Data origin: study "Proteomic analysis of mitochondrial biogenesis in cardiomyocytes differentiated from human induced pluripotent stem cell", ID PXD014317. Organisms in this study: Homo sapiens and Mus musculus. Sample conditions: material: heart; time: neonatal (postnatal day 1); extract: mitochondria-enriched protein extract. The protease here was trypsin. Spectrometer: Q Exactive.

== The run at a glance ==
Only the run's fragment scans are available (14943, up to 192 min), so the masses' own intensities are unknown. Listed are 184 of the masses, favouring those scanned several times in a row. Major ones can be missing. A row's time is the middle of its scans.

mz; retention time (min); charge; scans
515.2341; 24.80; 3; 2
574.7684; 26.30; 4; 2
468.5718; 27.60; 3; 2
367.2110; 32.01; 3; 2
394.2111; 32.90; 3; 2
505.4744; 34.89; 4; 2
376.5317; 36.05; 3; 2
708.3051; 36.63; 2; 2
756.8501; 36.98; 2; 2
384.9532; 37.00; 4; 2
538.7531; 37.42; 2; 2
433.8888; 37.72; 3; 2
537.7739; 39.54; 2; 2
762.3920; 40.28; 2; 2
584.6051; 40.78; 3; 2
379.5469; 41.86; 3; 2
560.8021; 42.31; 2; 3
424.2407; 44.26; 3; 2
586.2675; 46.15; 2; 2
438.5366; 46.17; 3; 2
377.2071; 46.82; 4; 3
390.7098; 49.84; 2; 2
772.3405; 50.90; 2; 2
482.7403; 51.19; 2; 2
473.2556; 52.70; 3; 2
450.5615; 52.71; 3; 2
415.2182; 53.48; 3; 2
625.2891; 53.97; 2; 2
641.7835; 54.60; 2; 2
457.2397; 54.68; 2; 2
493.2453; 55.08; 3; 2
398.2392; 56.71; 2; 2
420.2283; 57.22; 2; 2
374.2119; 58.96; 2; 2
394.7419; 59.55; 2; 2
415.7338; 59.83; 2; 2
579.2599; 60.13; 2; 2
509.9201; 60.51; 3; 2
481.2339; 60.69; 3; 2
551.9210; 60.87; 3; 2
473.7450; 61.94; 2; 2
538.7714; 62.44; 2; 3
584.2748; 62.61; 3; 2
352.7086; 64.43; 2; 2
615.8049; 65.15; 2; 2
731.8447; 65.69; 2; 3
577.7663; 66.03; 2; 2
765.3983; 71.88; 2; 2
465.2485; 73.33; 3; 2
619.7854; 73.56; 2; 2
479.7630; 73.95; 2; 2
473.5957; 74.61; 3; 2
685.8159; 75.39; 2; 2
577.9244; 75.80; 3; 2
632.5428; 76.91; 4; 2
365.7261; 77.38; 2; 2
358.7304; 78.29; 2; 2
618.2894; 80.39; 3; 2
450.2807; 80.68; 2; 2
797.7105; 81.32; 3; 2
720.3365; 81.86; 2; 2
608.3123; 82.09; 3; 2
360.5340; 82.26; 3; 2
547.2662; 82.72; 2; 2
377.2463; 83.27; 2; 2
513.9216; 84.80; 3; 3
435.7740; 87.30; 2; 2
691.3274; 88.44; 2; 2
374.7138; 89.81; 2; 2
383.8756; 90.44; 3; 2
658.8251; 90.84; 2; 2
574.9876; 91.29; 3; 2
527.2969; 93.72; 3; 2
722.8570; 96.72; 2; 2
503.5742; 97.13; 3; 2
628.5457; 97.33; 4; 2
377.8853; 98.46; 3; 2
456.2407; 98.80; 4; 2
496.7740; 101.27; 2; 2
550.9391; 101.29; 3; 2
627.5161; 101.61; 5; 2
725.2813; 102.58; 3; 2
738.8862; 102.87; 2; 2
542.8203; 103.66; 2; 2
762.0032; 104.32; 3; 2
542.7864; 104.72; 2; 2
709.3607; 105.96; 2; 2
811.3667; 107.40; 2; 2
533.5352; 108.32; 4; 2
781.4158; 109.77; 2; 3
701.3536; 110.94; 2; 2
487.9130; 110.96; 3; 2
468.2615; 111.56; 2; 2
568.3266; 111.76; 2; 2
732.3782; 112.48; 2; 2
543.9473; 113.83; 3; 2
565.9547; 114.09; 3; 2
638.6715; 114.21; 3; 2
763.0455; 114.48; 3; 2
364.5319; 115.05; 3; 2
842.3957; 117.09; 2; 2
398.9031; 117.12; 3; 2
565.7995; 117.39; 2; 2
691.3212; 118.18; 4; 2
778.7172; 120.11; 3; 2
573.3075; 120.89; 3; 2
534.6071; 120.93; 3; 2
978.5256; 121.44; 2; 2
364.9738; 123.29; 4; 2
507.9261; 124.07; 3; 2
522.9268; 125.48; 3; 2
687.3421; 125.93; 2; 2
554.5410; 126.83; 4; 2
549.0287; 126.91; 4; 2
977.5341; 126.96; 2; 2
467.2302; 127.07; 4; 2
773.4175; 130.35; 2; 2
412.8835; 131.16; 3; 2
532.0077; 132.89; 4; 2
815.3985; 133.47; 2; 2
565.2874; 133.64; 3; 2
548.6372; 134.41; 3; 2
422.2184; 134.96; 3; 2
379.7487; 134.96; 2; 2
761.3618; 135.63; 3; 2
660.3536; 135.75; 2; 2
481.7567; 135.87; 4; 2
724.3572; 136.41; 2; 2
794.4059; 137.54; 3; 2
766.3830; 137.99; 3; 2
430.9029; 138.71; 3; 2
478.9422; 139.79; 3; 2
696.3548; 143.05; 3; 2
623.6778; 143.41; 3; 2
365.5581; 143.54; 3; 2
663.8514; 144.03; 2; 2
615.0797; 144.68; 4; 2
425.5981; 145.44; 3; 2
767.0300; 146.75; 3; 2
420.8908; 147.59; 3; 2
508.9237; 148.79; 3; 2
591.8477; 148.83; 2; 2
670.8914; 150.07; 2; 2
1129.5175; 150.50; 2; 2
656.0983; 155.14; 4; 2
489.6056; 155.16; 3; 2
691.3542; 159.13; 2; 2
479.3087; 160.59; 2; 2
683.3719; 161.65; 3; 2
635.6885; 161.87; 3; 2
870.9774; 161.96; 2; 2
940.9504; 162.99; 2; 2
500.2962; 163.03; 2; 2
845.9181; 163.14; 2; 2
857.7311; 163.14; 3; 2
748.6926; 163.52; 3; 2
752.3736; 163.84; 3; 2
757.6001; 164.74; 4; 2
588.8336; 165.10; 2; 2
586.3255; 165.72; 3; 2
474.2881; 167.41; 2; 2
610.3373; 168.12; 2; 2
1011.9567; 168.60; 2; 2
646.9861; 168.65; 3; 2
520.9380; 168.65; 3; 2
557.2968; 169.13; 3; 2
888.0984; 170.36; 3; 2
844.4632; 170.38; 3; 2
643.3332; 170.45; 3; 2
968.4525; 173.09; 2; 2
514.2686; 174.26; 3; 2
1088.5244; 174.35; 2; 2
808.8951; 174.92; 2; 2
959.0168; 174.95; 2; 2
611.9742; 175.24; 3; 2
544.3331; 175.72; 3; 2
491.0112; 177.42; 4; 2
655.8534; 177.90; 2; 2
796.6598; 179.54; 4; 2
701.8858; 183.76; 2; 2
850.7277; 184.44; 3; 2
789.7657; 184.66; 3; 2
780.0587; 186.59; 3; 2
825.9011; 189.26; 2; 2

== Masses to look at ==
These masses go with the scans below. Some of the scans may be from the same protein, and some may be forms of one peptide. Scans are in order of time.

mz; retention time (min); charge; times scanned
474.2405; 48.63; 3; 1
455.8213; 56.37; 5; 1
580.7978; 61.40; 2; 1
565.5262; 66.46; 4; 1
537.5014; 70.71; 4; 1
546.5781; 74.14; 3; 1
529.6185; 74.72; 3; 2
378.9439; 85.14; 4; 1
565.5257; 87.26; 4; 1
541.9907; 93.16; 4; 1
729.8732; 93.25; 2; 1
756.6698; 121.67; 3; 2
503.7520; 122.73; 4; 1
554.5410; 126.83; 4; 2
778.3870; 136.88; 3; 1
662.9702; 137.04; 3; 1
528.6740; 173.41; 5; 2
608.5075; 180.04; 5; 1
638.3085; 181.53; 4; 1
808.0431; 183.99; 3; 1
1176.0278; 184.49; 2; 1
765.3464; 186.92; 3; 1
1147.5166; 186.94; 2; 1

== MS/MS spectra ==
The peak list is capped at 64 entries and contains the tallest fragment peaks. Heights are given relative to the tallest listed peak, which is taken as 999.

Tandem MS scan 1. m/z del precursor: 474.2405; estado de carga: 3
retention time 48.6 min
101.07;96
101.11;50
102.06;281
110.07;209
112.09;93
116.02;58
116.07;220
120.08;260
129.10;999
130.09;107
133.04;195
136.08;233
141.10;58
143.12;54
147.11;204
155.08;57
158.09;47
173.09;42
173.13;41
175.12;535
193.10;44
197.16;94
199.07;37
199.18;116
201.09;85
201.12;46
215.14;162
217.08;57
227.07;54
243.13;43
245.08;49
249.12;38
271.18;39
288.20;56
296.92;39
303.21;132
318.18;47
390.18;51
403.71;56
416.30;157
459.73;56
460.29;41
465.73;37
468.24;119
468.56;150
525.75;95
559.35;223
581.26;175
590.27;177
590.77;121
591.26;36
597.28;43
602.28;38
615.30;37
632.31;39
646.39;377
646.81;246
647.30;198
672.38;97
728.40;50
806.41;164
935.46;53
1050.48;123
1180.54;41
Identified fragments: 175.12 [y1 +R]; 303.21 [y2 +K]; 416.30 [y3 +L]; 559.35 [y4 +E(+14.02)]; 646.39 [y5 +S]; 806.41 [y6 +C(+57.02)]; 403.71 [y6^2]; 935.46 [y7 +E]; 468.24 [y7^2]; 1050.48 [y8 +D]; 525.75 [y8^2]; 590.27 [y9^2 +E]; 646.81 [y10^2 +L]; 615.30 [b5]; 158.09 [y1-NH3]; 271.18 [y4-H2O^2]; 459.73 [y7-NH3^2]; 581.26 [y9-H2O^2]; 597.28 [b5-H2O]; 101.11 [a1]; 468.56 [p-NH3^3]; 102.06 [imm. E]; 112.09 [imm. R-NH3]; 133.04 [imm. C(cam)]
Peptide candidates: {"KLEDEC(+57.02)SE(+14.02)LKR": "highly likely"}
Protein: Myosin-7 (Myh7, Q91Z83)

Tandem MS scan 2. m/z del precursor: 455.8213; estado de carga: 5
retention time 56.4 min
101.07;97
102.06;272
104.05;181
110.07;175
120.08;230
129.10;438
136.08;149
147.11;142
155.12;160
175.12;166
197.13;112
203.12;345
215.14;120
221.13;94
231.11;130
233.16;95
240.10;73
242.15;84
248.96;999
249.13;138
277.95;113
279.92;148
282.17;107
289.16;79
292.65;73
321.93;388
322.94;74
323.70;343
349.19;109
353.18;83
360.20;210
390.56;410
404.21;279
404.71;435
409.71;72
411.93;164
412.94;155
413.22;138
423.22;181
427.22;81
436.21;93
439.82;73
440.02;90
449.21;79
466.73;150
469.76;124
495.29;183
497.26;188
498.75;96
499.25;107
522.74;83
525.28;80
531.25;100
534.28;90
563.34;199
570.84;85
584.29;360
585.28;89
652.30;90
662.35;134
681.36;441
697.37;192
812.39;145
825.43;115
Identified fragments: 175.12 [y1 +R]; 289.16 [y2 +N]; 360.20 [y3 +A]; 497.26 [y4 +H]; 249.13 [y4^2]; 584.29 [y5 +S]; 292.65 [y5^2]; 697.37 [y6 +L]; 349.19 [y6^2]; 825.43 [y7 +Q]; 413.22 [y7^2]; 469.76 [y8^2 +I]; 534.28 [y9^2 +E]; 129.10 [b2^2 +KK]; 409.71 [b7^2]; 466.73 [b8^2 +N]; 531.25 [b9^2 +E]; 404.21 [y7-H2O^2]; 404.71 [y7-NH3^2]; 525.28 [y9-H2O^2]; 522.74 [b9-NH3^2]; 101.07 [imm. Q]; 102.06 [imm. E]; 104.05 [imm. M]; 110.07 [imm. H]
Peptide candidates: {"KKM(+15.99)EGDLNEM(+15.99)EIQLSHANR": "almost certain"}
Protein: Myosin-7 (Myh7, Q91Z83) (or a close relative)

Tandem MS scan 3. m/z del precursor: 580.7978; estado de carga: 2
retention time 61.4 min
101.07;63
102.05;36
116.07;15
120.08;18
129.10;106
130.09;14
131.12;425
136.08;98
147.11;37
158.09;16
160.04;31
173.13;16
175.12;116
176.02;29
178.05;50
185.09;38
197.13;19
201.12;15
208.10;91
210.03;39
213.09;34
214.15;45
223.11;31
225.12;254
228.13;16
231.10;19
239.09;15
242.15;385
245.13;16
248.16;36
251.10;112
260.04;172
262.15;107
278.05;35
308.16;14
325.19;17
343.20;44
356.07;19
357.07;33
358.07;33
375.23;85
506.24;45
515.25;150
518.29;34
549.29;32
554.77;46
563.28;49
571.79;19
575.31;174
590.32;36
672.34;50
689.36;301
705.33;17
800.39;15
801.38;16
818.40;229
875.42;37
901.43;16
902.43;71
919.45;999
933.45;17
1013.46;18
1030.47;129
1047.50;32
Identified fragments: 175.12 [y1 +R]; 262.15 [y2 +S]; 375.23 [y3 +L]; 518.29 [y4 +E(+14.02)]; 575.31 [y5 +G]; 689.36 [y6 +N]; 818.40 [y7 +E]; 919.45 [y8 +T]; 1047.50 [y9 +Q]; 242.15 [b2 +LQ]; 343.20 [b3 +T]; 158.09 [y1-NH3]; 245.13 [y2-NH3]; 672.34 [y6-NH3]; 800.39 [y7-H2O]; 901.43 [y8-H2O]; 1030.47 [y9-NH3]; 515.25 [y9-H2O^2]; 225.12 [b2-NH3]; 325.19 [b3-H2O]; 214.15 [a2]; 571.79 [p-H2O^2]; 173.13 [internal LS-CO]; 201.12 [internal LS]; 213.09 [internal TE-H2O]; 231.10 [internal TE]; 101.07 [imm. Q]; 102.05 [imm. E]
Peptide candidates: {"LQTENGE(+14.02)LSR": "highly likely"}
Protein: Myosin-7 (Myh7, Q91Z83)

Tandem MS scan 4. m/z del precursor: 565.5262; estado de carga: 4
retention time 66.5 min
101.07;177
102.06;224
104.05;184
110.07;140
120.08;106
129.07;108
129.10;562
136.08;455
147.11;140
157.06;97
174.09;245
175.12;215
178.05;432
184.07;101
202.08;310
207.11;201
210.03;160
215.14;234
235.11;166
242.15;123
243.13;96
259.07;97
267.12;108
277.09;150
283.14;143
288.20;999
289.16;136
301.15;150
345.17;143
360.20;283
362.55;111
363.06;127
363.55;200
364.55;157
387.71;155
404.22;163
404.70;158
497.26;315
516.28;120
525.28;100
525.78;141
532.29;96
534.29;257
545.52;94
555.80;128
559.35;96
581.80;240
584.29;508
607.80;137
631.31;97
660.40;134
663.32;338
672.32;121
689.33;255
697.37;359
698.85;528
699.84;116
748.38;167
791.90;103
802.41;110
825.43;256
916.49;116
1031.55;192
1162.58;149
Compared with scan 2, the neutral mass is about 15.99 Da lighter. Shared peaks include scan 2's y1, y2, y3, y4, y5, y6, y7 and y9^2.
Identified fragments: 175.12 [y1 +R]; 289.16 [y2 +N]; 360.20 [y3 +A]; 497.26 [y4 +H]; 584.29 [y5 +S]; 697.37 [y6 +L]; 825.43 [y7 +Q]; 534.29 [y9^2 +EI]; 607.80 [y10^2 +M(+15.99)]; 672.32 [y11^2 +E]; 129.10 [b2^2 +KK]; 689.33 [b6]; 345.17 [b6^2]; 802.41 [b7 +L]; 404.22 [y7-H2O^2]; 404.70 [y7-NH3^2]; 525.28 [y9-H2O^2]; 525.78 [y9-NH3^2]; 663.32 [y11-H2O^2]; 101.07 [imm. Q]; 102.06 [imm. E]; 104.05 [imm. M]; 110.07 [imm. H]
Peptide candidates: {"KKMEGDLNEM(+15.99)EIQLSHANR": "almost certain"}
Protein: Myosin-7 (Myh7, Q91Z83) (or a close relative)

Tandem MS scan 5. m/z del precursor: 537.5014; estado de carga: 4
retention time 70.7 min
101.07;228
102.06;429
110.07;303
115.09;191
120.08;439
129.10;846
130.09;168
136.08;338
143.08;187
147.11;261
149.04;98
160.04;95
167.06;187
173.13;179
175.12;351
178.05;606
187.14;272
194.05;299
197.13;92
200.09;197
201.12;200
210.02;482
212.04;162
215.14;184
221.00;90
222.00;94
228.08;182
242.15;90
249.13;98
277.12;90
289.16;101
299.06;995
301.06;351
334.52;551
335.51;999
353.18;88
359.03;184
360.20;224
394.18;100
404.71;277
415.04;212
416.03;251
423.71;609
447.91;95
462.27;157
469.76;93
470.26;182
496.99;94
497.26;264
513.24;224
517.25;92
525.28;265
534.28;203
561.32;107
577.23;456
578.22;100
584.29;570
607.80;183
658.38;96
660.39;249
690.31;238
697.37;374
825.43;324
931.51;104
Compared with scan 4, this peptide measures about 112.10 Da lighter. Recurring here: scan 4's y2, y3, y4, y5, y6, y7, y9^2 and y10^2. Shifted by that mass: that scan's b6 to 577.23 (b5 here), b7 to 690.31 (b6 here).
Identified fragments: 175.12 [y1 +R]; 289.16 [y2 +N]; 360.20 [y3 +A]; 497.26 [y4 +H]; 584.29 [y5 +S]; 697.37 [y6 +L]; 825.43 [y7 +Q]; 469.76 [y8^2 +I]; 534.28 [y9^2 +E]; 607.80 [y10^2 +M(+15.99)]; 577.23 [b5]; 690.31 [b6 +L]; 404.71 [y7-NH3^2]; 525.28 [y9-H2O^2]; 101.07 [imm. Q]; 102.06 [imm. E]; 110.07 [imm. H]
Peptide candidates: {"KM(+15.99)EGDLNEM(+15.99)EIQLSHANR": "almost certain"}
Protein: Myosin-7 (Myh7, Q91Z83) (or a close relative)

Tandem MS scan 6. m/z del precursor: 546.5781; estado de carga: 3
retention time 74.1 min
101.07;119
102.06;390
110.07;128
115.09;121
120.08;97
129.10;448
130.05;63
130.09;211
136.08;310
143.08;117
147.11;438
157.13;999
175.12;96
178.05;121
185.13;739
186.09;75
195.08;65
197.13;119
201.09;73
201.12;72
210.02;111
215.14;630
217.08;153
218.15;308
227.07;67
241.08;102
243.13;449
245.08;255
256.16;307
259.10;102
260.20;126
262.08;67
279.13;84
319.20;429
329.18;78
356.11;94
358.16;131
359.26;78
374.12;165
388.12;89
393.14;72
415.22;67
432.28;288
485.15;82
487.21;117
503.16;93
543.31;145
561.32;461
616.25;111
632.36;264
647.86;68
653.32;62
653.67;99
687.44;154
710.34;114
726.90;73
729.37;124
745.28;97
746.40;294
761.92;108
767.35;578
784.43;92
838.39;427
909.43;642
Identified fragments: 147.11 [y1 +K]; 218.15 [y2 +A]; 319.20 [y3 +T]; 432.28 [y4 +L]; 561.32 [y5 +E]; 632.36 [y6 +A]; 746.40 [y7 +N]; 243.13 [b2 +LE]; 358.16 [b3 +D]; 487.21 [b4 +E]; 616.25 [b5 +E]; 745.28 [b6 +E]; 129.10 [y1-H2O]; 130.09 [y1-NH3]; 201.12 [y2-NH3]; 543.31 [y5-H2O]; 729.37 [y7-NH3]; 215.14 [a2]; 356.11 [internal EDE-H2O]; 374.12 [internal EDE]; 415.22 [internal AELT]; 503.16 [internal EDEE]; 102.06 [imm. E]
Peptide candidates: {"LEDEEEM(+15.99)NAELTAK": "almost certain"}
Protein: Myosin-7 (Myh7, Q91Z83) (or a close relative)

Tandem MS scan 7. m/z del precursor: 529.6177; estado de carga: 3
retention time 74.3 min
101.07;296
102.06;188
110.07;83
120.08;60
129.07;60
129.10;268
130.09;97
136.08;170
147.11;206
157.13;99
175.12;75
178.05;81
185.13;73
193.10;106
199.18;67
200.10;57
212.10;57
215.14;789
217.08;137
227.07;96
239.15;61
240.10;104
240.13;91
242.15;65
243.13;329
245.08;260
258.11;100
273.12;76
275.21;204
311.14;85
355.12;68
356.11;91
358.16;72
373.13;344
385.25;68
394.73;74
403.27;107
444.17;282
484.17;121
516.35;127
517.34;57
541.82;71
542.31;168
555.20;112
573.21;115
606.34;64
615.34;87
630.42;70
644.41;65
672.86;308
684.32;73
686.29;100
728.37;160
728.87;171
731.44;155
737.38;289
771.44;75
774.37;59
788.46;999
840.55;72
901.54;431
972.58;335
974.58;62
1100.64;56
Identified fragments: 147.11 [y1 +K]; 275.21 [y2 +K]; 403.27 [y3 +Q]; 516.35 [y4 +L]; 644.41 [y5 +Q]; 731.44 [y6 +S]; 788.46 [y7 +G]; 394.73 [y7^2]; 901.54 [y8 +L]; 972.58 [y9 +A]; 1100.64 [y10 +Q]; 615.34 [y11^2 +E]; 672.86 [y12^2 +D]; 737.38 [y13^2 +E]; 243.13 [b2 +IE]; 358.16 [b3 +D]; 686.29 [b6 +EQA]; 129.10 [y1-H2O]; 130.09 [y1-NH3]; 385.25 [y3-H2O]; 771.44 [y7-NH3]; 541.82 [y10-H2O^2]; 542.31 [y10-NH3^2]; 606.34 [y11-H2O^2]; 728.37 [y13-H2O^2]; 728.87 [y13-NH3^2]; 215.14 [a2]; 157.13 [internal AL-CO]; 185.13 [internal AL]; 200.10 [internal QA]; 217.08 [internal ED-CO]; 227.07 [internal ED-H2O]; 240.10 [internal EQ-H2O]; 242.15 [internal QL]; 245.08 [internal ED]; 258.11 [internal EQ]; 273.12 [internal GSQ]; 355.12 [internal DEQ-H2O]; 373.13 [internal DEQ]; 444.17 [internal DEQA]; 101.07 [imm. Q]; 102.06 [imm. E]
Peptide candidates: {"IEDEQALGSQLQKK": "almost certain"}
Protein: Myosin-7 (Myh7, Q91Z83)

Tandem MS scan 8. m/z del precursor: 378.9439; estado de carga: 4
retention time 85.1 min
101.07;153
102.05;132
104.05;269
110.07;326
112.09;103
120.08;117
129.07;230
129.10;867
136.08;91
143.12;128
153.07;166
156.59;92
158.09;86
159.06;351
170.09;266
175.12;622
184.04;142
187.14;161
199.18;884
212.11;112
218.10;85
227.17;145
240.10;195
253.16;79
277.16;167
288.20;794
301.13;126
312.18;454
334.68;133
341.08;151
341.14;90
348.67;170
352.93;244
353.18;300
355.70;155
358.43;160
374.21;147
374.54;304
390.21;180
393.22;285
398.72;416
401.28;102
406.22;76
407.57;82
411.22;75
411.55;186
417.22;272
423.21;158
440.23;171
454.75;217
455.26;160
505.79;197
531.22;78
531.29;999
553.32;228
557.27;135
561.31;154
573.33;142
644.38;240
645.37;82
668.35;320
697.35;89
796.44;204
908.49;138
Identified fragments: 175.12 [y1 +R]; 312.18 [y2 +H]; 156.59 [y2^2]; 440.23 [y3 +Q]; 553.32 [y4 +L]; 277.16 [y4^2]; 668.35 [y5 +D]; 334.68 [y5^2]; 796.44 [y6 +K]; 398.72 [y6^2]; 455.26 [y7^2 +I]; 505.79 [y8^2 +T]; 423.21 [b7^2]; 158.09 [y1-NH3]; 212.11 [y3-NH3^2]; 390.21 [y6-NH3^2]; 561.31 [y9-NH3^2]; 218.10 [a2]; 101.07 [imm. Q]; 102.05 [imm. E]; 104.05 [imm. M]; 110.07 [imm. H]; 112.09 [imm. R-NH3]
Peptide candidates: {"NMEQTIKDLQHR": "almost certain"}
Protein: Myosin-7 (Myh7, Q91Z83) (or a close relative)

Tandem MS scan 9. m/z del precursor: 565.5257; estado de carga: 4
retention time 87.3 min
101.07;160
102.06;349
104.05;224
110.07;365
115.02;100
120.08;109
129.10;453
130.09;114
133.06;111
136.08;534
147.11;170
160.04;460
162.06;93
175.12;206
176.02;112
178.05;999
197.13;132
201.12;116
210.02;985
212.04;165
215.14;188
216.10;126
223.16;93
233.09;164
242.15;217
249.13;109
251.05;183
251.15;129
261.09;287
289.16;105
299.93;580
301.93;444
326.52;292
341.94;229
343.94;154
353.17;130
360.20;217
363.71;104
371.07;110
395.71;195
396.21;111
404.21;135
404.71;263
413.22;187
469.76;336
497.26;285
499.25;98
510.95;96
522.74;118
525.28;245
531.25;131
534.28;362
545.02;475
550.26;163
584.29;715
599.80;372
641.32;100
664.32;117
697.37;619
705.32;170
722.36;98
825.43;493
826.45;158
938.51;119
Same precursor as scan 4, but 21 min later. A modification may sit on another residue here, which would move the fragments between the two sites. The peaks in common include that scan's y1, y2, y3, y4, y5, y6, y7 and y9^2.
Identified fragments: 175.12 [y1 +R]; 289.16 [y2 +N]; 360.20 [y3 +A]; 497.26 [y4 +H]; 249.13 [y4^2]; 584.29 [y5 +S]; 697.37 [y6 +L]; 825.43 [y7 +Q]; 413.22 [y7^2]; 938.51 [y8 +I]; 469.76 [y8^2]; 534.28 [y9^2 +E]; 599.80 [y10^2 +M]; 664.32 [y11^2 +E]; 129.10 [b2^2 +KK]; 705.32 [b6]; 353.17 [b6^2]; 531.25 [b9^2 +LNE]; 404.21 [y7-H2O^2]; 404.71 [y7-NH3^2]; 525.28 [y9-H2O^2]; 522.74 [b9-NH3^2]; 201.12 [internal LS]; 233.09 [internal EM-CO]; 242.15 [internal IQ]; 261.09 [internal EM]; 101.07 [imm. Q]; 102.06 [imm. E]; 104.05 [imm. M]; 110.07 [imm. H]
Peptide candidates: {"KKM(+15.99)EGDLNEMEIQLSHANR": "almost certain"}
Protein: Myosin-7 (Myh7, Q91Z83) (or a close relative)

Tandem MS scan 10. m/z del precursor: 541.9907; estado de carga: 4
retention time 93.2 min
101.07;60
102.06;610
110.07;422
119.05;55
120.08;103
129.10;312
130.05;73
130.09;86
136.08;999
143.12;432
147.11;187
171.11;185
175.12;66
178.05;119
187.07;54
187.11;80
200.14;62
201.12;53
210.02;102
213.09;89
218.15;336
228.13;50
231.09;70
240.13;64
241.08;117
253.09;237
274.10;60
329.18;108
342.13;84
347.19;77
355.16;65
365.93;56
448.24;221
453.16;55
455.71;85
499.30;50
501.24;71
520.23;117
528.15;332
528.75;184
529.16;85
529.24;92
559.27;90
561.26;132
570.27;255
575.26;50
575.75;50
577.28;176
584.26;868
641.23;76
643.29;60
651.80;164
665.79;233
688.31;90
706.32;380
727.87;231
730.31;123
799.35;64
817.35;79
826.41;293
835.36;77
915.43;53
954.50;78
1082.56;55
Identified fragments: 147.11 [y1 +K]; 218.15 [y2 +A]; 347.19 [y3 +E]; 448.24 [y4 +T]; 577.28 [y5 +E]; 706.32 [y6 +E]; 835.36 [y7 +E]; 253.09 [b2 +HD]; 528.15 [b4 +C(+57.02)D]; 641.23 [b5 +L]; 455.71 [b7^2 +LR]; 520.23 [b8^2 +E]; 584.26 [b9^2 +Q]; 665.79 [b10^2 +Y]; 730.31 [b11^2 +E]; 129.10 [y1-H2O]; 130.09 [y1-NH3]; 200.14 [y2-H2O]; 201.12 [y2-NH3]; 329.18 [y3-H2O]; 559.27 [y5-H2O]; 688.31 [y6-H2O]; 817.35 [y7-H2O]; 575.26 [b9-H2O^2]; 575.75 [b9-NH3^2]; 213.09 [internal ET-H2O]; 231.09 [internal ET]; 101.07 [imm. Q]; 102.06 [imm. E]; 110.07 [imm. H]; 136.08 [imm. Y]
Peptide candidates: {"HDC(+57.02)DLLREQYEEETEAK": "almost certain"}
Protein: Myosin-7 (Myh7, Q91Z83) (or a close relative)

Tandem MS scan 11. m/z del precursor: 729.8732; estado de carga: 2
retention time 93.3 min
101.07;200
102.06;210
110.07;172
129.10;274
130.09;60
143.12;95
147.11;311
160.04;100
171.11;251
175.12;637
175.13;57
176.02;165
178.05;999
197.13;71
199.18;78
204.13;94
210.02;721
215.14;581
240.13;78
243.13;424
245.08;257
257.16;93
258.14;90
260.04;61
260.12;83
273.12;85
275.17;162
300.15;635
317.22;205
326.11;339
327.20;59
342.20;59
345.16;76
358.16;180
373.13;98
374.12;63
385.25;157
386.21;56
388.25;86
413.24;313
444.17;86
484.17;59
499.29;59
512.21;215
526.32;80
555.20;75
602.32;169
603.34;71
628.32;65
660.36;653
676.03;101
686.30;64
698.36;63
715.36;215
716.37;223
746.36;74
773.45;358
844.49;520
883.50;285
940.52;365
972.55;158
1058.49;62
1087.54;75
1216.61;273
Against scan 7, the neutral mass is about 128.10 Da lighter. The peaks in common include that scan's b2, b3, b6 and y1. Moved by the same mass: that scan's y3 to 275.17 (y2 here), y4 to 388.25 (y3 here), y7 to 660.36 (y6 here), y8 to 773.45 (y7 here), y9 to 844.49 (y8 here).
Identified fragments: 147.11 [y1 +K]; 275.17 [y2 +Q]; 388.25 [y3 +L]; 660.36 [y6 +GSQ]; 773.45 [y7 +L]; 844.49 [y8 +A]; 972.55 [y9 +Q]; 1216.61 [y11 +DE]; 243.13 [b2 +IE]; 358.16 [b3 +D]; 686.30 [b6 +EQA]; 129.10 [y1-H2O]; 130.09 [y1-NH3]; 257.16 [y2-H2O]; 258.14 [y2-NH3]; 499.29 [y4-NH3]; 215.14 [a2]; 273.12 [internal GSQ]; 373.13 [internal DEQ]; 374.12 [internal EDE]; 386.21 [internal LGSQ]; 444.17 [internal DEQA]; 101.07 [imm. Q]; 102.06 [imm. E]
Peptide candidates: {"IEDEQALGSQLQK": "almost certain"}
Protein: Myosin-7 (Myh7, Q91Z83)

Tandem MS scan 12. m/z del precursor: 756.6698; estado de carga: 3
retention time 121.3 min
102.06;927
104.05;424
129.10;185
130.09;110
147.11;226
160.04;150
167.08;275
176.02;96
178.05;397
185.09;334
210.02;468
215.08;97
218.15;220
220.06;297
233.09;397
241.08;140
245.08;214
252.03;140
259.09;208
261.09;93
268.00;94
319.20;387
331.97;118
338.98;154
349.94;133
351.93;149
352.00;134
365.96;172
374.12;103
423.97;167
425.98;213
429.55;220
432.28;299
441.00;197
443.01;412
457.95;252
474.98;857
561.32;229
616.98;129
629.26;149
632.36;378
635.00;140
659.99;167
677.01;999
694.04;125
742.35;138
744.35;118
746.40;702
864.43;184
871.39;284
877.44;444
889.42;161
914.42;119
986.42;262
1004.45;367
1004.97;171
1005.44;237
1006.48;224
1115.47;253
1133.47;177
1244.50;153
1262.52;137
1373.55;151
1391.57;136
Compared with scan 6, the neutral mass is about 630.28 Da heavier. The peaks in common include that scan's y1, y2, y3, y4, y5, y6 and y7.
Identified fragments: 147.11 [y1 +K]; 218.15 [y2 +A]; 319.20 [y3 +T]; 432.28 [y4 +L]; 561.32 [y5 +E]; 632.36 [y6 +A]; 746.40 [y7 +N]; 877.44 [y8 +M]; 261.09 [b2 +EM]; 1133.47 [b9]; 1262.52 [b10 +E]; 1391.57 [b11 +E]; 129.10 [y1-H2O]; 130.09 [y1-NH3]; 742.35 [b6-H2O]; 871.39 [b7-H2O]; 986.42 [b8-H2O]; 1115.47 [b9-H2O]; 1244.50 [b10-H2O]; 1373.55 [b11-H2O]; 102.06 [a1]; 233.09 [a2]; 241.08 [internal EE-H2O]; 245.08 [internal ED]; 259.09 [internal EE]; 374.12 [internal EDE]; 104.05 [imm. M]
Peptide candidates: {"EMTERLEDEEEMNAELTAK": "almost certain"}
Protein: Myosin-7 (Myh7, Q91Z83) (or a close relative)

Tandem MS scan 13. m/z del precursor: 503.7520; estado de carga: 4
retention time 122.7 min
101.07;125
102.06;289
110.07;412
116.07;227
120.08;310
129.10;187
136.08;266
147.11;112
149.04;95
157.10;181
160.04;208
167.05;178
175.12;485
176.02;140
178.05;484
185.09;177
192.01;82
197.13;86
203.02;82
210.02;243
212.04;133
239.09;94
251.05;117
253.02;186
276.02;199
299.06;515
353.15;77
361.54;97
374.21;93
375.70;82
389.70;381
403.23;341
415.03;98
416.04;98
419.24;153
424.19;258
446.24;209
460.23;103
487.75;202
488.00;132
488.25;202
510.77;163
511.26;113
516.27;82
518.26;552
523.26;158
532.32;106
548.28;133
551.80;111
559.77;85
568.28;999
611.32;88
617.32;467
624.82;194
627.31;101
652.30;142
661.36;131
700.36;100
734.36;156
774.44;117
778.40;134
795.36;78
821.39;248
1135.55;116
Identified fragments: 175.12 [y1 +R]; 403.23 [y3 +VE]; 518.26 [y4 +D]; 617.32 [y5 +V]; 778.40 [b6]; 389.70 [b6^2]; 446.24 [b7^2 +I]; 510.77 [b8^2 +E]; 1135.55 [b9 +D]; 568.28 [b9^2]; 624.82 [b10^2 +L]; 700.36 [y6-CH4SO]; 559.77 [b9-NH3^2]; 487.75 [p-CH4SO^4]; 101.07 [imm. Q]; 102.06 [imm. E]; 110.07 [imm. H]; 488.00 [p-CH4SO^4 M+1]; 488.25 [p-CH4SO^4 M+2]
Peptide candidates: {"HRLQNEIEDLM(+15.99)VDVER": "almost certain"}
Protein: Myosin-7 (Myh7, Q91Z83) (or a close relative)

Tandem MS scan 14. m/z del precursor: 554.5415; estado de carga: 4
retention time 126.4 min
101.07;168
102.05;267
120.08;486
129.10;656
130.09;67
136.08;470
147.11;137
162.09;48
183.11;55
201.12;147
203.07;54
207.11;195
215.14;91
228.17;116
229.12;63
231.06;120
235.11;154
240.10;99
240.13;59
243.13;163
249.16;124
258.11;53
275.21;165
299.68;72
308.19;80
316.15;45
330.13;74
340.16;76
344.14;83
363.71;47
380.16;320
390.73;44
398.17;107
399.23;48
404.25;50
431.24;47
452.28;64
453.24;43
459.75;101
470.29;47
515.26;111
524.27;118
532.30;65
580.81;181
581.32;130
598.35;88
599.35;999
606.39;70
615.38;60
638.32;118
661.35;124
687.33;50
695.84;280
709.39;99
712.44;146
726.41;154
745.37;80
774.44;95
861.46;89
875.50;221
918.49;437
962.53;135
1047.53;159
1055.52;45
Identified fragments: 147.11 [y1 +K]; 275.21 [y2 +K]; 404.25 [y3 +E]; 532.30 [y4 +Q]; 661.35 [y5 +E]; 774.44 [y6 +L]; 861.46 [y7 +S]; 431.24 [y7^2]; 918.49 [y8 +G]; 459.75 [y8^2]; 1047.53 [y9 +E]; 524.27 [y9^2]; 580.81 [y10^2 +L]; 638.32 [y11^2 +D]; 695.84 [y12^2 +D]; 745.37 [y13^2 +V]; 228.17 [b2 +VK]; 470.29 [b4 +LE]; 598.35 [b5 +Q]; 299.68 [b5^2]; 726.41 [b6 +Q]; 363.71 [b6^2]; 129.10 [y1-H2O]; 130.09 [y1-NH3]; 515.26 [y9-H2O^2]; 452.28 [b4-H2O]; 581.32 [b5-NH3]; 709.39 [b6-NH3]; 330.13 [internal VDD]; 344.14 [internal DDL]; 101.07 [imm. Q]; 102.05 [imm. E]
Peptide candidates: {"VKLEQQVDDLEGSLEQEKK": "almost certain"}
Protein: Myosin-7 (Myh7, Q91Z83) (or a close relative)

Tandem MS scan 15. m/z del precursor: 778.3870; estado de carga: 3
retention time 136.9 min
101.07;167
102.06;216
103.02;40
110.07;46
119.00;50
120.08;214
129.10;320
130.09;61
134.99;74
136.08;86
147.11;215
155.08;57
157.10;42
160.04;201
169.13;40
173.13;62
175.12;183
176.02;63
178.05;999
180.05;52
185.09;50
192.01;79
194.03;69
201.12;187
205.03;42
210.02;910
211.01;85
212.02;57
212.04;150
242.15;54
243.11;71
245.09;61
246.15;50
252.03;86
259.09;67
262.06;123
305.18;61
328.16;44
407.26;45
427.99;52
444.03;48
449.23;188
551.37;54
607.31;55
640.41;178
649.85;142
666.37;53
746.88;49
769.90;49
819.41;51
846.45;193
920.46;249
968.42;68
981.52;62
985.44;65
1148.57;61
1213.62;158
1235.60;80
Identified fragments: 147.11 [y1 +K]; 305.18 [y3 +TG]; 449.23 [y5 +GS]; 819.41 [y8 +EQL]; 920.46 [y9 +T]; 1148.57 [y11 +DL]; 1235.60 [y12 +S]; 985.44 [b8]; 129.10 [y1-H2O]; 130.09 [y1-NH3]; 968.42 [b8-NH3]; 102.06 [a1]; 101.07 [imm. Q]
Peptide candidates: {"ENKNLQEEISDLTEQLGSTGK": "highly likely"}
Protein: Myosin-7 (Myh7, Q91Z83)

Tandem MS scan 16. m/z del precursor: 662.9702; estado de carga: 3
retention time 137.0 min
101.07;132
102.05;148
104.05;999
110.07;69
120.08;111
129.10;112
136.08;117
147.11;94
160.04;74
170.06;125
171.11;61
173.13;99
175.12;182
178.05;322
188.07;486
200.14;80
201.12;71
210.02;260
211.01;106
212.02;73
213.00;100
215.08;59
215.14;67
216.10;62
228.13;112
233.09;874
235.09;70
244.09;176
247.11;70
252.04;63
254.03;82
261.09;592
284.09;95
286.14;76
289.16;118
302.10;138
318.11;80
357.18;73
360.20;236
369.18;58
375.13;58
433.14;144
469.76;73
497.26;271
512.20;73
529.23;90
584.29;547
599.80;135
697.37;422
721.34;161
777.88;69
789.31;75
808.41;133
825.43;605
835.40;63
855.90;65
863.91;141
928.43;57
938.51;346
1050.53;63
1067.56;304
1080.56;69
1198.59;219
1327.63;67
Compared with scan 5, this peptide measures about 160.09 Da lighter. The peaks in common include scan 5's y1, y2, y3, y4, y5, y6, y7 and y8^2.
Identified fragments: 175.12 [y1 +R]; 289.16 [y2 +N]; 360.20 [y3 +A]; 497.26 [y4 +H]; 584.29 [y5 +S]; 697.37 [y6 +L]; 825.43 [y7 +Q]; 938.51 [y8 +I]; 469.76 [y8^2]; 1067.56 [y9 +E]; 1198.59 [y10 +M]; 599.80 [y10^2]; 1327.63 [y11 +E]; 721.34 [y12^2 +N]; 777.88 [y13^2 +L]; 835.40 [y14^2 +D]; 863.91 [y15^2 +G]; 928.43 [y16^2 +E]; 261.09 [b2 +ME]; 318.11 [b3 +G]; 433.14 [b4 +D]; 789.31 [b7 +LNE]; 808.41 [y7-NH3]; 1050.53 [y9-NH3]; 233.09 [a2]; 173.13 [internal LS-CO]; 200.14 [internal LN-CO]; 201.12 [internal LS]; 216.10 [internal NE-CO]; 228.13 [internal LN]; 244.09 [internal NE]; 284.09 [internal EGD-H2O]; 286.14 [internal GDL]; 302.10 [internal EGD]; 357.18 [internal LNE]; 375.13 [internal NEM]; 101.07 [imm. Q]; 102.05 [imm. E]; 104.05 [imm. M]; 110.07 [imm. H]
Peptide candidates: {"MEGDLNEMEIQLSHANR": "almost certain"}
Protein: Myosin-7 (Myh7, Q91Z83) (or a close relative)

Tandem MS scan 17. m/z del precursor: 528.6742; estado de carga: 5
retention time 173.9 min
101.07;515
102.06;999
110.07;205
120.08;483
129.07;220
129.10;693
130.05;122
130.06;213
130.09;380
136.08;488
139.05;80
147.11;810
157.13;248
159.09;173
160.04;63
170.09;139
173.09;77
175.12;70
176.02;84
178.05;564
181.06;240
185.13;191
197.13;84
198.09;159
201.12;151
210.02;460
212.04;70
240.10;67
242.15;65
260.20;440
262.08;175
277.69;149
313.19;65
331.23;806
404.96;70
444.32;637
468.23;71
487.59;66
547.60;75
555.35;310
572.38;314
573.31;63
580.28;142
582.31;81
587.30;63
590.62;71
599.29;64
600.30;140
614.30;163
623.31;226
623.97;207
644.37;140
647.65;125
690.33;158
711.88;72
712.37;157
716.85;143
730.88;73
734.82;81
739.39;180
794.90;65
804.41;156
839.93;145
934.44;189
Identified fragments: 147.11 [y1 +K]; 260.20 [y2 +L]; 331.23 [y3 +A]; 444.32 [y4 +I]; 572.38 [y5 +Q]; 711.88 [y12^2]; 262.08 [b2 +NM(+15.99)]; 580.28 [b14^3]; 934.44 [b15^2 +E]; 623.31 [b15^3]; 129.10 [y1-H2O]; 130.09 [y1-NH3]; 555.35 [y5-NH3]; 198.09 [b2-CH4SO]; 600.30 [b10-H2O^2]; 313.19 [internal QIA]; 101.07 [imm. Q]; 102.06 [imm. E]; 110.07 [imm. H]
Peptide candidates: {"NM(+15.99)EQTIKDLQHRLDEAEQIALK": "highly likely"}
Protein: Myosin-7 (Myh7, Q91Z83) (or a close relative)

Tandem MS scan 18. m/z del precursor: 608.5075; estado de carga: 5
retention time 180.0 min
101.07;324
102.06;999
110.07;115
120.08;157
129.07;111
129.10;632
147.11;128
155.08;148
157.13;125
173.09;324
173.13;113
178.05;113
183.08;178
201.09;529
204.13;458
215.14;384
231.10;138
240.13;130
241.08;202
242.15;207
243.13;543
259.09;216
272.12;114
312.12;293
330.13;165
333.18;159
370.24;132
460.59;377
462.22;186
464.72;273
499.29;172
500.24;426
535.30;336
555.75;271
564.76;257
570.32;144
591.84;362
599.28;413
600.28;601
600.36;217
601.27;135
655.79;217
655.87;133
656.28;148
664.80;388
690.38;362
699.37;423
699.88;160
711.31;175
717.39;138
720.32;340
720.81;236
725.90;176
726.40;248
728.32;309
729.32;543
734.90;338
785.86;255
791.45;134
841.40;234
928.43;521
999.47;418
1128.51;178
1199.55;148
Identified fragments: 147.11 [y1 +K]; 204.13 [y2 +G]; 333.18 [y3 +E]; 462.22 [y4 +E]; 599.28 [y5 +H]; 728.32 [y6 +E]; 841.40 [y7 +L]; 928.43 [y8 +S]; 464.72 [y8^2]; 999.47 [y9 +A]; 500.24 [y9^2]; 1128.51 [y10 +E]; 564.76 [y10^2]; 1199.55 [y11 +A]; 600.28 [y11^2]; 664.80 [y12^2 +E]; 729.32 [y13^2 +E]; 785.86 [y14^2 +L]; 370.24 [b3 +KQL]; 499.29 [b4 +E]; 570.32 [b5 +A]; 535.30 [b9^2]; 591.84 [b10^2 +L]; 655.87 [b11^2 +Q]; 734.90 [b13^2 +SA]; 791.45 [b14^2 +L]; 129.10 [y1-H2O]; 555.75 [y10-H2O^2]; 655.79 [y12-H2O^2]; 720.32 [y13-H2O^2]; 720.81 [y13-NH3^2]; 240.13 [b2-NH3]; 120.08 [b2-H2O^2]; 690.38 [b12-H2O^2]; 725.90 [b13-H2O^2]; 173.09 [internal EA-CO]; 183.08 [internal EA-H2O]; 201.09 [internal EA]; 215.14 [internal LE-CO]; 231.10 [internal EE-CO]; 241.08 [internal EE-H2O]; 242.15 [internal QL]; 243.13 [internal LE]; 259.09 [internal EE]; 272.12 [internal AEA]; 312.12 [internal EAE-H2O]; 330.13 [internal EAE]; 101.07 [imm. Q]; 102.06 [imm. E]; 110.07 [imm. H]; 726.40 [b13-H2O^2 M+1]
Peptide candidates: {"KQLEAEKLELQSALEEAEASLEHEEGK": "almost certain"}
Protein: Myosin-7 (Myh7, Q91Z83)

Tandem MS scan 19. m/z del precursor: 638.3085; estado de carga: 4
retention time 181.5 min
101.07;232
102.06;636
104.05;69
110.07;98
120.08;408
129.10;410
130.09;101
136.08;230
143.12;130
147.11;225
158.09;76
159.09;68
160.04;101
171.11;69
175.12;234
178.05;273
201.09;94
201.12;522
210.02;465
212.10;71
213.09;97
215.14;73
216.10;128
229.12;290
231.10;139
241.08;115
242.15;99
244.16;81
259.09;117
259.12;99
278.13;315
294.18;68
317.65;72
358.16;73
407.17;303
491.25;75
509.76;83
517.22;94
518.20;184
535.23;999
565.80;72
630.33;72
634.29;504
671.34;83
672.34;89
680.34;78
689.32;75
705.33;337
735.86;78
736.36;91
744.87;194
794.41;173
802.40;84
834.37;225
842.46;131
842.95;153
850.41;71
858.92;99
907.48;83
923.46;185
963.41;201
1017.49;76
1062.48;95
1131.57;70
Identified fragments: 175.12 [y1 +R]; 278.13 [y2 +C]; 407.17 [y3 +E]; 535.23 [y4 +Q]; 634.29 [y5 +V]; 317.65 [y5^2]; 705.33 [y6 +A]; 834.37 [y7 +E]; 963.41 [y8 +E]; 1062.48 [y9 +V]; 129.10 [b2^2 +KK]; 130.09 [b3^3 +M]; 689.32 [b6 +DAD]; 802.40 [b7 +L]; 1017.49 [b9 +SQ]; 565.80 [b10^2 +L]; 680.34 [b12^2 +QT]; 744.87 [b13^2 +E]; 794.41 [b14^2 +V]; 858.92 [b15^2 +E]; 923.46 [b16^2 +E]; 158.09 [y1-NH3]; 517.22 [y4-H2O]; 518.20 [y4-NH3]; 259.12 [y4-H2O^2]; 671.34 [b12-H2O^2]; 735.86 [b13-H2O^2]; 736.36 [b13-NH3^2]; 850.41 [b15-NH3^2]; 143.12 [internal AV-CO]; 171.11 [internal AV]; 201.09 [internal EA]; 201.12 [internal LS]; 213.09 [internal TE-H2O]; 216.10 [internal SQ]; 229.12 [internal DL]; 231.10 [internal TE]; 242.15 [internal QL]; 358.16 [internal EVE]; 101.07 [imm. Q]; 102.06 [imm. E]; 104.05 [imm. M]
Peptide candidates: {"KKMDADLSQLQTEVEEAVQECR": "almost certain"}
Protein: Myosin-7 (Myh7, Q91Z83)

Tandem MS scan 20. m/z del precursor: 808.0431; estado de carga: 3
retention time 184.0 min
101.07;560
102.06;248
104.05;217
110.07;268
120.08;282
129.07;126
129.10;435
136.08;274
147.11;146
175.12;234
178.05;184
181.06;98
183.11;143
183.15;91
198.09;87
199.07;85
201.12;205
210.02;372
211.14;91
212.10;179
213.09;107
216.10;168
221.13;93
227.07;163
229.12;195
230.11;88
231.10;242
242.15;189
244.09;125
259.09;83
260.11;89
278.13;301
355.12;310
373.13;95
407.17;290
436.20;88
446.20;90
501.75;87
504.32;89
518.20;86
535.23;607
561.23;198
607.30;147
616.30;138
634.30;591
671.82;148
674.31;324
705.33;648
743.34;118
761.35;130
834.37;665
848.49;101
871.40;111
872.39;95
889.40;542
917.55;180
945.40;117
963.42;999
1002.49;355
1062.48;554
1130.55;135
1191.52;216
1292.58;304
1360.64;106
Against scan 19, this peptide measures about 128.10 Da lighter. The peaks in common include scan 19's y2, y3, y4, y5, y6, y7, y8 and y9. Moved by the same mass, divided by the ion's charge: scan 19's b6 to 561.23 (b5 here), b7 to 674.31 (b6 here), b9 to 889.40 (b8 here), b10^2 to 501.75 (b9^2 here), b12^2 to 616.30 (b11^2 here).
Identified fragments: 175.12 [y1 +R]; 278.13 [y2 +C]; 407.17 [y3 +E]; 535.23 [y4 +Q]; 634.30 [y5 +V]; 705.33 [y6 +A]; 834.37 [y7 +E]; 963.42 [y8 +E]; 1062.48 [y9 +V]; 1191.52 [y10 +E]; 1292.58 [y11 +T]; 446.20 [b4]; 561.23 [b5 +D]; 674.31 [b6 +L]; 761.35 [b7 +S]; 889.40 [b8 +Q]; 1002.49 [b9 +L]; 501.75 [b9^2]; 1130.55 [b10 +Q]; 616.30 [b11^2 +T]; 1360.64 [b12 +E]; 518.20 [y4-NH3]; 945.40 [y8-H2O]; 743.34 [b7-H2O]; 871.40 [b8-H2O]; 436.20 [b8-H2O^2]; 607.30 [b11-H2O^2]; 671.82 [b12-H2O^2]; 183.11 [internal LS-H2O]; 198.09 [internal SQ-H2O]; 201.12 [internal LS]; 212.10 [internal QT-H2O]; 213.09 [internal TE-H2O]; 216.10 [internal SQ]; 229.12 [internal DL]; 230.11 [internal QT]; 231.10 [internal TE]; 242.15 [internal QL]; 259.09 [internal EE]; 101.07 [imm. Q]; 102.06 [imm. E]; 104.05 [imm. M]
Peptide candidates: {"KMDADLSQLQTEVEEAVQECR": "almost certain"}
Protein: Myosin-7 (Myh7, Q91Z83)

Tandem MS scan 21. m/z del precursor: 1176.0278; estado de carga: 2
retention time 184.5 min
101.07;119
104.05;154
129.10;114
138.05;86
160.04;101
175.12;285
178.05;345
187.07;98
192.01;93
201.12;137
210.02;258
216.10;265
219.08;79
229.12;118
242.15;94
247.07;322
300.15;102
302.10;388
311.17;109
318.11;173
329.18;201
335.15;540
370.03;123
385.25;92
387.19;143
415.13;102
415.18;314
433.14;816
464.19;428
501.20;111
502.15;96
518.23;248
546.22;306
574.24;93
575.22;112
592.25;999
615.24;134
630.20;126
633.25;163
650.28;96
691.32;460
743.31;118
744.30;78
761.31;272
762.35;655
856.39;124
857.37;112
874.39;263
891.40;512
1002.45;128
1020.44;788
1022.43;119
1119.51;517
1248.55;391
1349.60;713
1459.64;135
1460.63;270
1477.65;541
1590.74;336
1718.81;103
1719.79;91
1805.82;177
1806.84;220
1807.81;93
Identified fragments: 175.12 [y1 +R]; 335.15 [y2 +C(+57.02)]; 464.19 [y3 +E]; 592.25 [y4 +Q]; 691.32 [y5 +V]; 762.35 [y6 +A]; 891.40 [y7 +E]; 1020.44 [y8 +E]; 1119.51 [y9 +V]; 1248.55 [y10 +E]; 1349.60 [y11 +T]; 1477.65 [y12 +Q]; 1590.74 [y13 +L]; 1718.81 [y14 +Q]; 1805.82 [y15 +S]; 247.07 [b2 +MD]; 318.11 [b3 +A]; 433.14 [b4 +D]; 546.22 [b5 +L]; 633.25 [b6 +S]; 761.31 [b7 +Q]; 874.39 [b8 +L]; 1002.45 [b9 +Q]; 574.24 [y4-H2O]; 575.22 [y4-NH3]; 1459.64 [y12-H2O]; 415.13 [b4-H2O]; 615.24 [b6-H2O]; 856.39 [b8-H2O]; 857.37 [b8-NH3]; 219.08 [a2]; 518.23 [a5]; 187.07 [internal DA]; 201.12 [internal LS]; 216.10 [internal SQ]; 229.12 [internal DL]; 242.15 [internal QL]; 300.15 [internal ADL]; 302.10 [internal DAD]; 311.17 [internal LSQ-H2O]; 329.18 [internal LSQ]; 387.19 [internal ADLS]; 415.18 [internal DADL]; 101.07 [imm. Q]; 104.05 [imm. M]
Peptide candidates: {"MDADLSQLQTEVEEAVQEC(+57.02)R": "almost certain"}
Protein: Myosin-7 (Myh7, Q91Z83)

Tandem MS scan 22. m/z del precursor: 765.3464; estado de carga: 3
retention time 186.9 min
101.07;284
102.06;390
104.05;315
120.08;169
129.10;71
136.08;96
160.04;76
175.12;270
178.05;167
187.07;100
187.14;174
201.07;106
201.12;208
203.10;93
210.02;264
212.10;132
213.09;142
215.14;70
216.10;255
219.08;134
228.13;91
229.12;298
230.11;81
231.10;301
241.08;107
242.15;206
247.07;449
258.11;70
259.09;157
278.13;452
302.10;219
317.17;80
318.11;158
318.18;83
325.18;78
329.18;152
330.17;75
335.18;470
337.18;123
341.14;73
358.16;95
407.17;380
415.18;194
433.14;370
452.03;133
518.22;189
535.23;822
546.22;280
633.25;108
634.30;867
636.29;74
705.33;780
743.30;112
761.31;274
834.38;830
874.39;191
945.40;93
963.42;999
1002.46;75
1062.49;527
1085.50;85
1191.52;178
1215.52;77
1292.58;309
Against scan 21, the neutral mass is about 57.02 Da lighter. Recurring here: that scan's b3, b4, b5, b6, b7, b8, b9 and y1. Moved by the same mass: that scan's y2 to 278.13, y3 to 407.17, y4 to 535.23, y5 to 634.30, y6 to 705.33.
Identified fragments: 175.12 [y1 +R]; 278.13 [y2 +C]; 407.17 [y3 +E]; 535.23 [y4 +Q]; 634.30 [y5 +V]; 705.33 [y6 +A]; 834.38 [y7 +E]; 963.42 [y8 +E]; 1062.49 [y9 +V]; 1191.52 [y10 +E]; 1292.58 [y11 +T]; 247.07 [b2 +MD]; 318.11 [b3 +A]; 433.14 [b4 +D]; 546.22 [b5 +L]; 633.25 [b6 +S]; 761.31 [b7 +Q]; 874.39 [b8 +L]; 1002.46 [b9 +Q]; 743.30 [b7-H2O]; 1085.50 [b10-H2O]; 1215.52 [b11-NH3]; 219.08 [a2]; 187.07 [internal DA]; 201.12 [internal LS]; 203.10 [internal TE-CO]; 212.10 [internal QT-H2O]; 213.09 [internal TE-H2O]; 216.10 [internal SQ]; 228.13 [internal VQ]; 229.12 [internal DL]; 230.11 [internal QT]; 231.10 [internal TE]; 241.08 [internal EE-H2O]; 242.15 [internal QL]; 258.11 [internal QE]; 259.09 [internal EE]; 302.10 [internal DAD]; 329.18 [internal LSQ]; 330.17 [internal TEV]; 358.16 [internal EVE]; 415.18 [internal DADL]; 101.07 [imm. Q]; 102.06 [imm. E]; 104.05 [imm. M]
Peptide candidates: {"MDADLSQLQTEVEEAVQECR": "almost certain"}
Protein: Myosin-7 (Myh7, Q91Z83)

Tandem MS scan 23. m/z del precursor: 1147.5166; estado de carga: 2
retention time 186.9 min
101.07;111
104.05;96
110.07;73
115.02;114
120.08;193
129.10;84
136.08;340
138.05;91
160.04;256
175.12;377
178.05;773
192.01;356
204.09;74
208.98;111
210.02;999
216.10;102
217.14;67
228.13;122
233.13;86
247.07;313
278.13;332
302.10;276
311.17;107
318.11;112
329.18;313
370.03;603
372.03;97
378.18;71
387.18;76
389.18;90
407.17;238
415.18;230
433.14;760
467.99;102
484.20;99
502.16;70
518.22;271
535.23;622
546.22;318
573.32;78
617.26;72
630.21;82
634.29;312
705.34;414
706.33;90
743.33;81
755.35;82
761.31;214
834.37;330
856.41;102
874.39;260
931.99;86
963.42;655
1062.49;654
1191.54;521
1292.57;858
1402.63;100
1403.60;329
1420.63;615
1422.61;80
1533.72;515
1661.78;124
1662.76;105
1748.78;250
The same neutral mass as scan 22, in a different charge state and at about the same time. Shared peaks include that scan's y4, y5, y6, y7, y8, y9, y10 and y11.
Identified fragments: 175.12 [y1 +R]; 278.13 [y2 +C]; 407.17 [y3 +E]; 535.23 [y4 +Q]; 634.29 [y5 +V]; 705.34 [y6 +A]; 834.37 [y7 +E]; 963.42 [y8 +E]; 1062.49 [y9 +V]; 1191.54 [y10 +E]; 1292.57 [y11 +T]; 1420.63 [y12 +Q]; 1533.72 [y13 +L]; 1661.78 [y14 +Q]; 247.07 [b2 +MD]; 318.11 [b3 +A]; 433.14 [b4 +D]; 546.22 [b5 +L]; 761.31 [b7 +SQ]; 874.39 [b8 +L]; 617.26 [y5-NH3]; 1402.63 [y12-H2O]; 1403.60 [y12-NH3]; 518.22 [a5]; 216.10 [internal SQ]; 228.13 [internal VQ]; 302.10 [internal DAD]; 311.17 [internal LSQ-H2O]; 329.18 [internal LSQ]; 387.18 [internal ADLS]; 415.18 [internal DADL]; 101.07 [imm. Q]; 104.05 [imm. M]
Peptide candidates: {"MDADLSQLQTEVEEAVQECR": "almost certain"}
Protein: Myosin-7 (Myh7, Q91Z83)

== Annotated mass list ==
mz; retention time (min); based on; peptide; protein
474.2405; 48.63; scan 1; KLEDEC(+57.02)SE(+14.02)LKR; Myh7
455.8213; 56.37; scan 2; KKM(+15.99)EGDLNEM(+15.99)EIQLSHANR; Myh7 (or a close relative)
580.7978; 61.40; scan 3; LQTENGE(+14.02)LSR; Myh7
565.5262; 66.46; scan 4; KKMEGDLNEM(+15.99)EIQLSHANR; Myh7 (or a close relative)
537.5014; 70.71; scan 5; KM(+15.99)EGDLNEM(+15.99)EIQLSHANR; Myh7 (or a close relative)
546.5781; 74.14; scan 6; LEDEEEM(+15.99)NAELTAK; Myh7 (or a close relative)
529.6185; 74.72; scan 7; IEDEQALGSQLQKK; Myh7
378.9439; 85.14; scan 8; NMEQTIKDLQHR; Myh7 (or a close relative)
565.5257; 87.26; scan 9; KKM(+15.99)EGDLNEMEIQLSHANR; Myh7 (or a close relative)
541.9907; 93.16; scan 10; HDC(+57.02)DLLREQYEEETEAK; Myh7 (or a close relative)
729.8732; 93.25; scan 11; IEDEQALGSQLQK; Myh7
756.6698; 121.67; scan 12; EMTERLEDEEEMNAELTAK; Myh7 (or a close relative)
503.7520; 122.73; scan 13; HRLQNEIEDLM(+15.99)VDVER; Myh7 (or a close relative)
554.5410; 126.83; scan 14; VKLEQQVDDLEGSLEQEKK; Myh7 (or a close relative)
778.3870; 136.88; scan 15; ENKNLQEEISDLTEQLGSTGK; Myh7
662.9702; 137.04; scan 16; MEGDLNEMEIQLSHANR; Myh7 (or a close relative)
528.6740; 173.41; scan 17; NM(+15.99)EQTIKDLQHRLDEAEQIALK; Myh7 (or a close relative)
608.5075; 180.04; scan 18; KQLEAEKLELQSALEEAEASLEHEEGK; Myh7
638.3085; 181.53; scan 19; KKMDADLSQLQTEVEEAVQECR; Myh7
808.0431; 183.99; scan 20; KMDADLSQLQTEVEEAVQECR; Myh7
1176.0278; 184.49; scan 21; MDADLSQLQTEVEEAVQEC(+57.02)R; Myh7
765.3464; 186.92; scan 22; MDADLSQLQTEVEEAVQECR; Myh7
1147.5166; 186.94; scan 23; MDADLSQLQTEVEEAVQECR; Myh7

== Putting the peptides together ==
- Scans 1, 2, 3, 4, 5, 6, 7, 8, 9, 10, 11, 12, 13, 14, 15, 16, 17, 18, 19, 20, 21, 22 and 23: 19 peptides of Myosin-7 (Myh7, Q91Z83). These scans cover residues 921-939, 942-952, 1025-1043, 1094-1107, 1280-1289, 1338-1354, 1419-1434, 1501-1521, 1531-1557, 1616-1634, 1728-1749 and 1785-1806 of its 1935 residues. 10 of the peptides could also come from a close relative.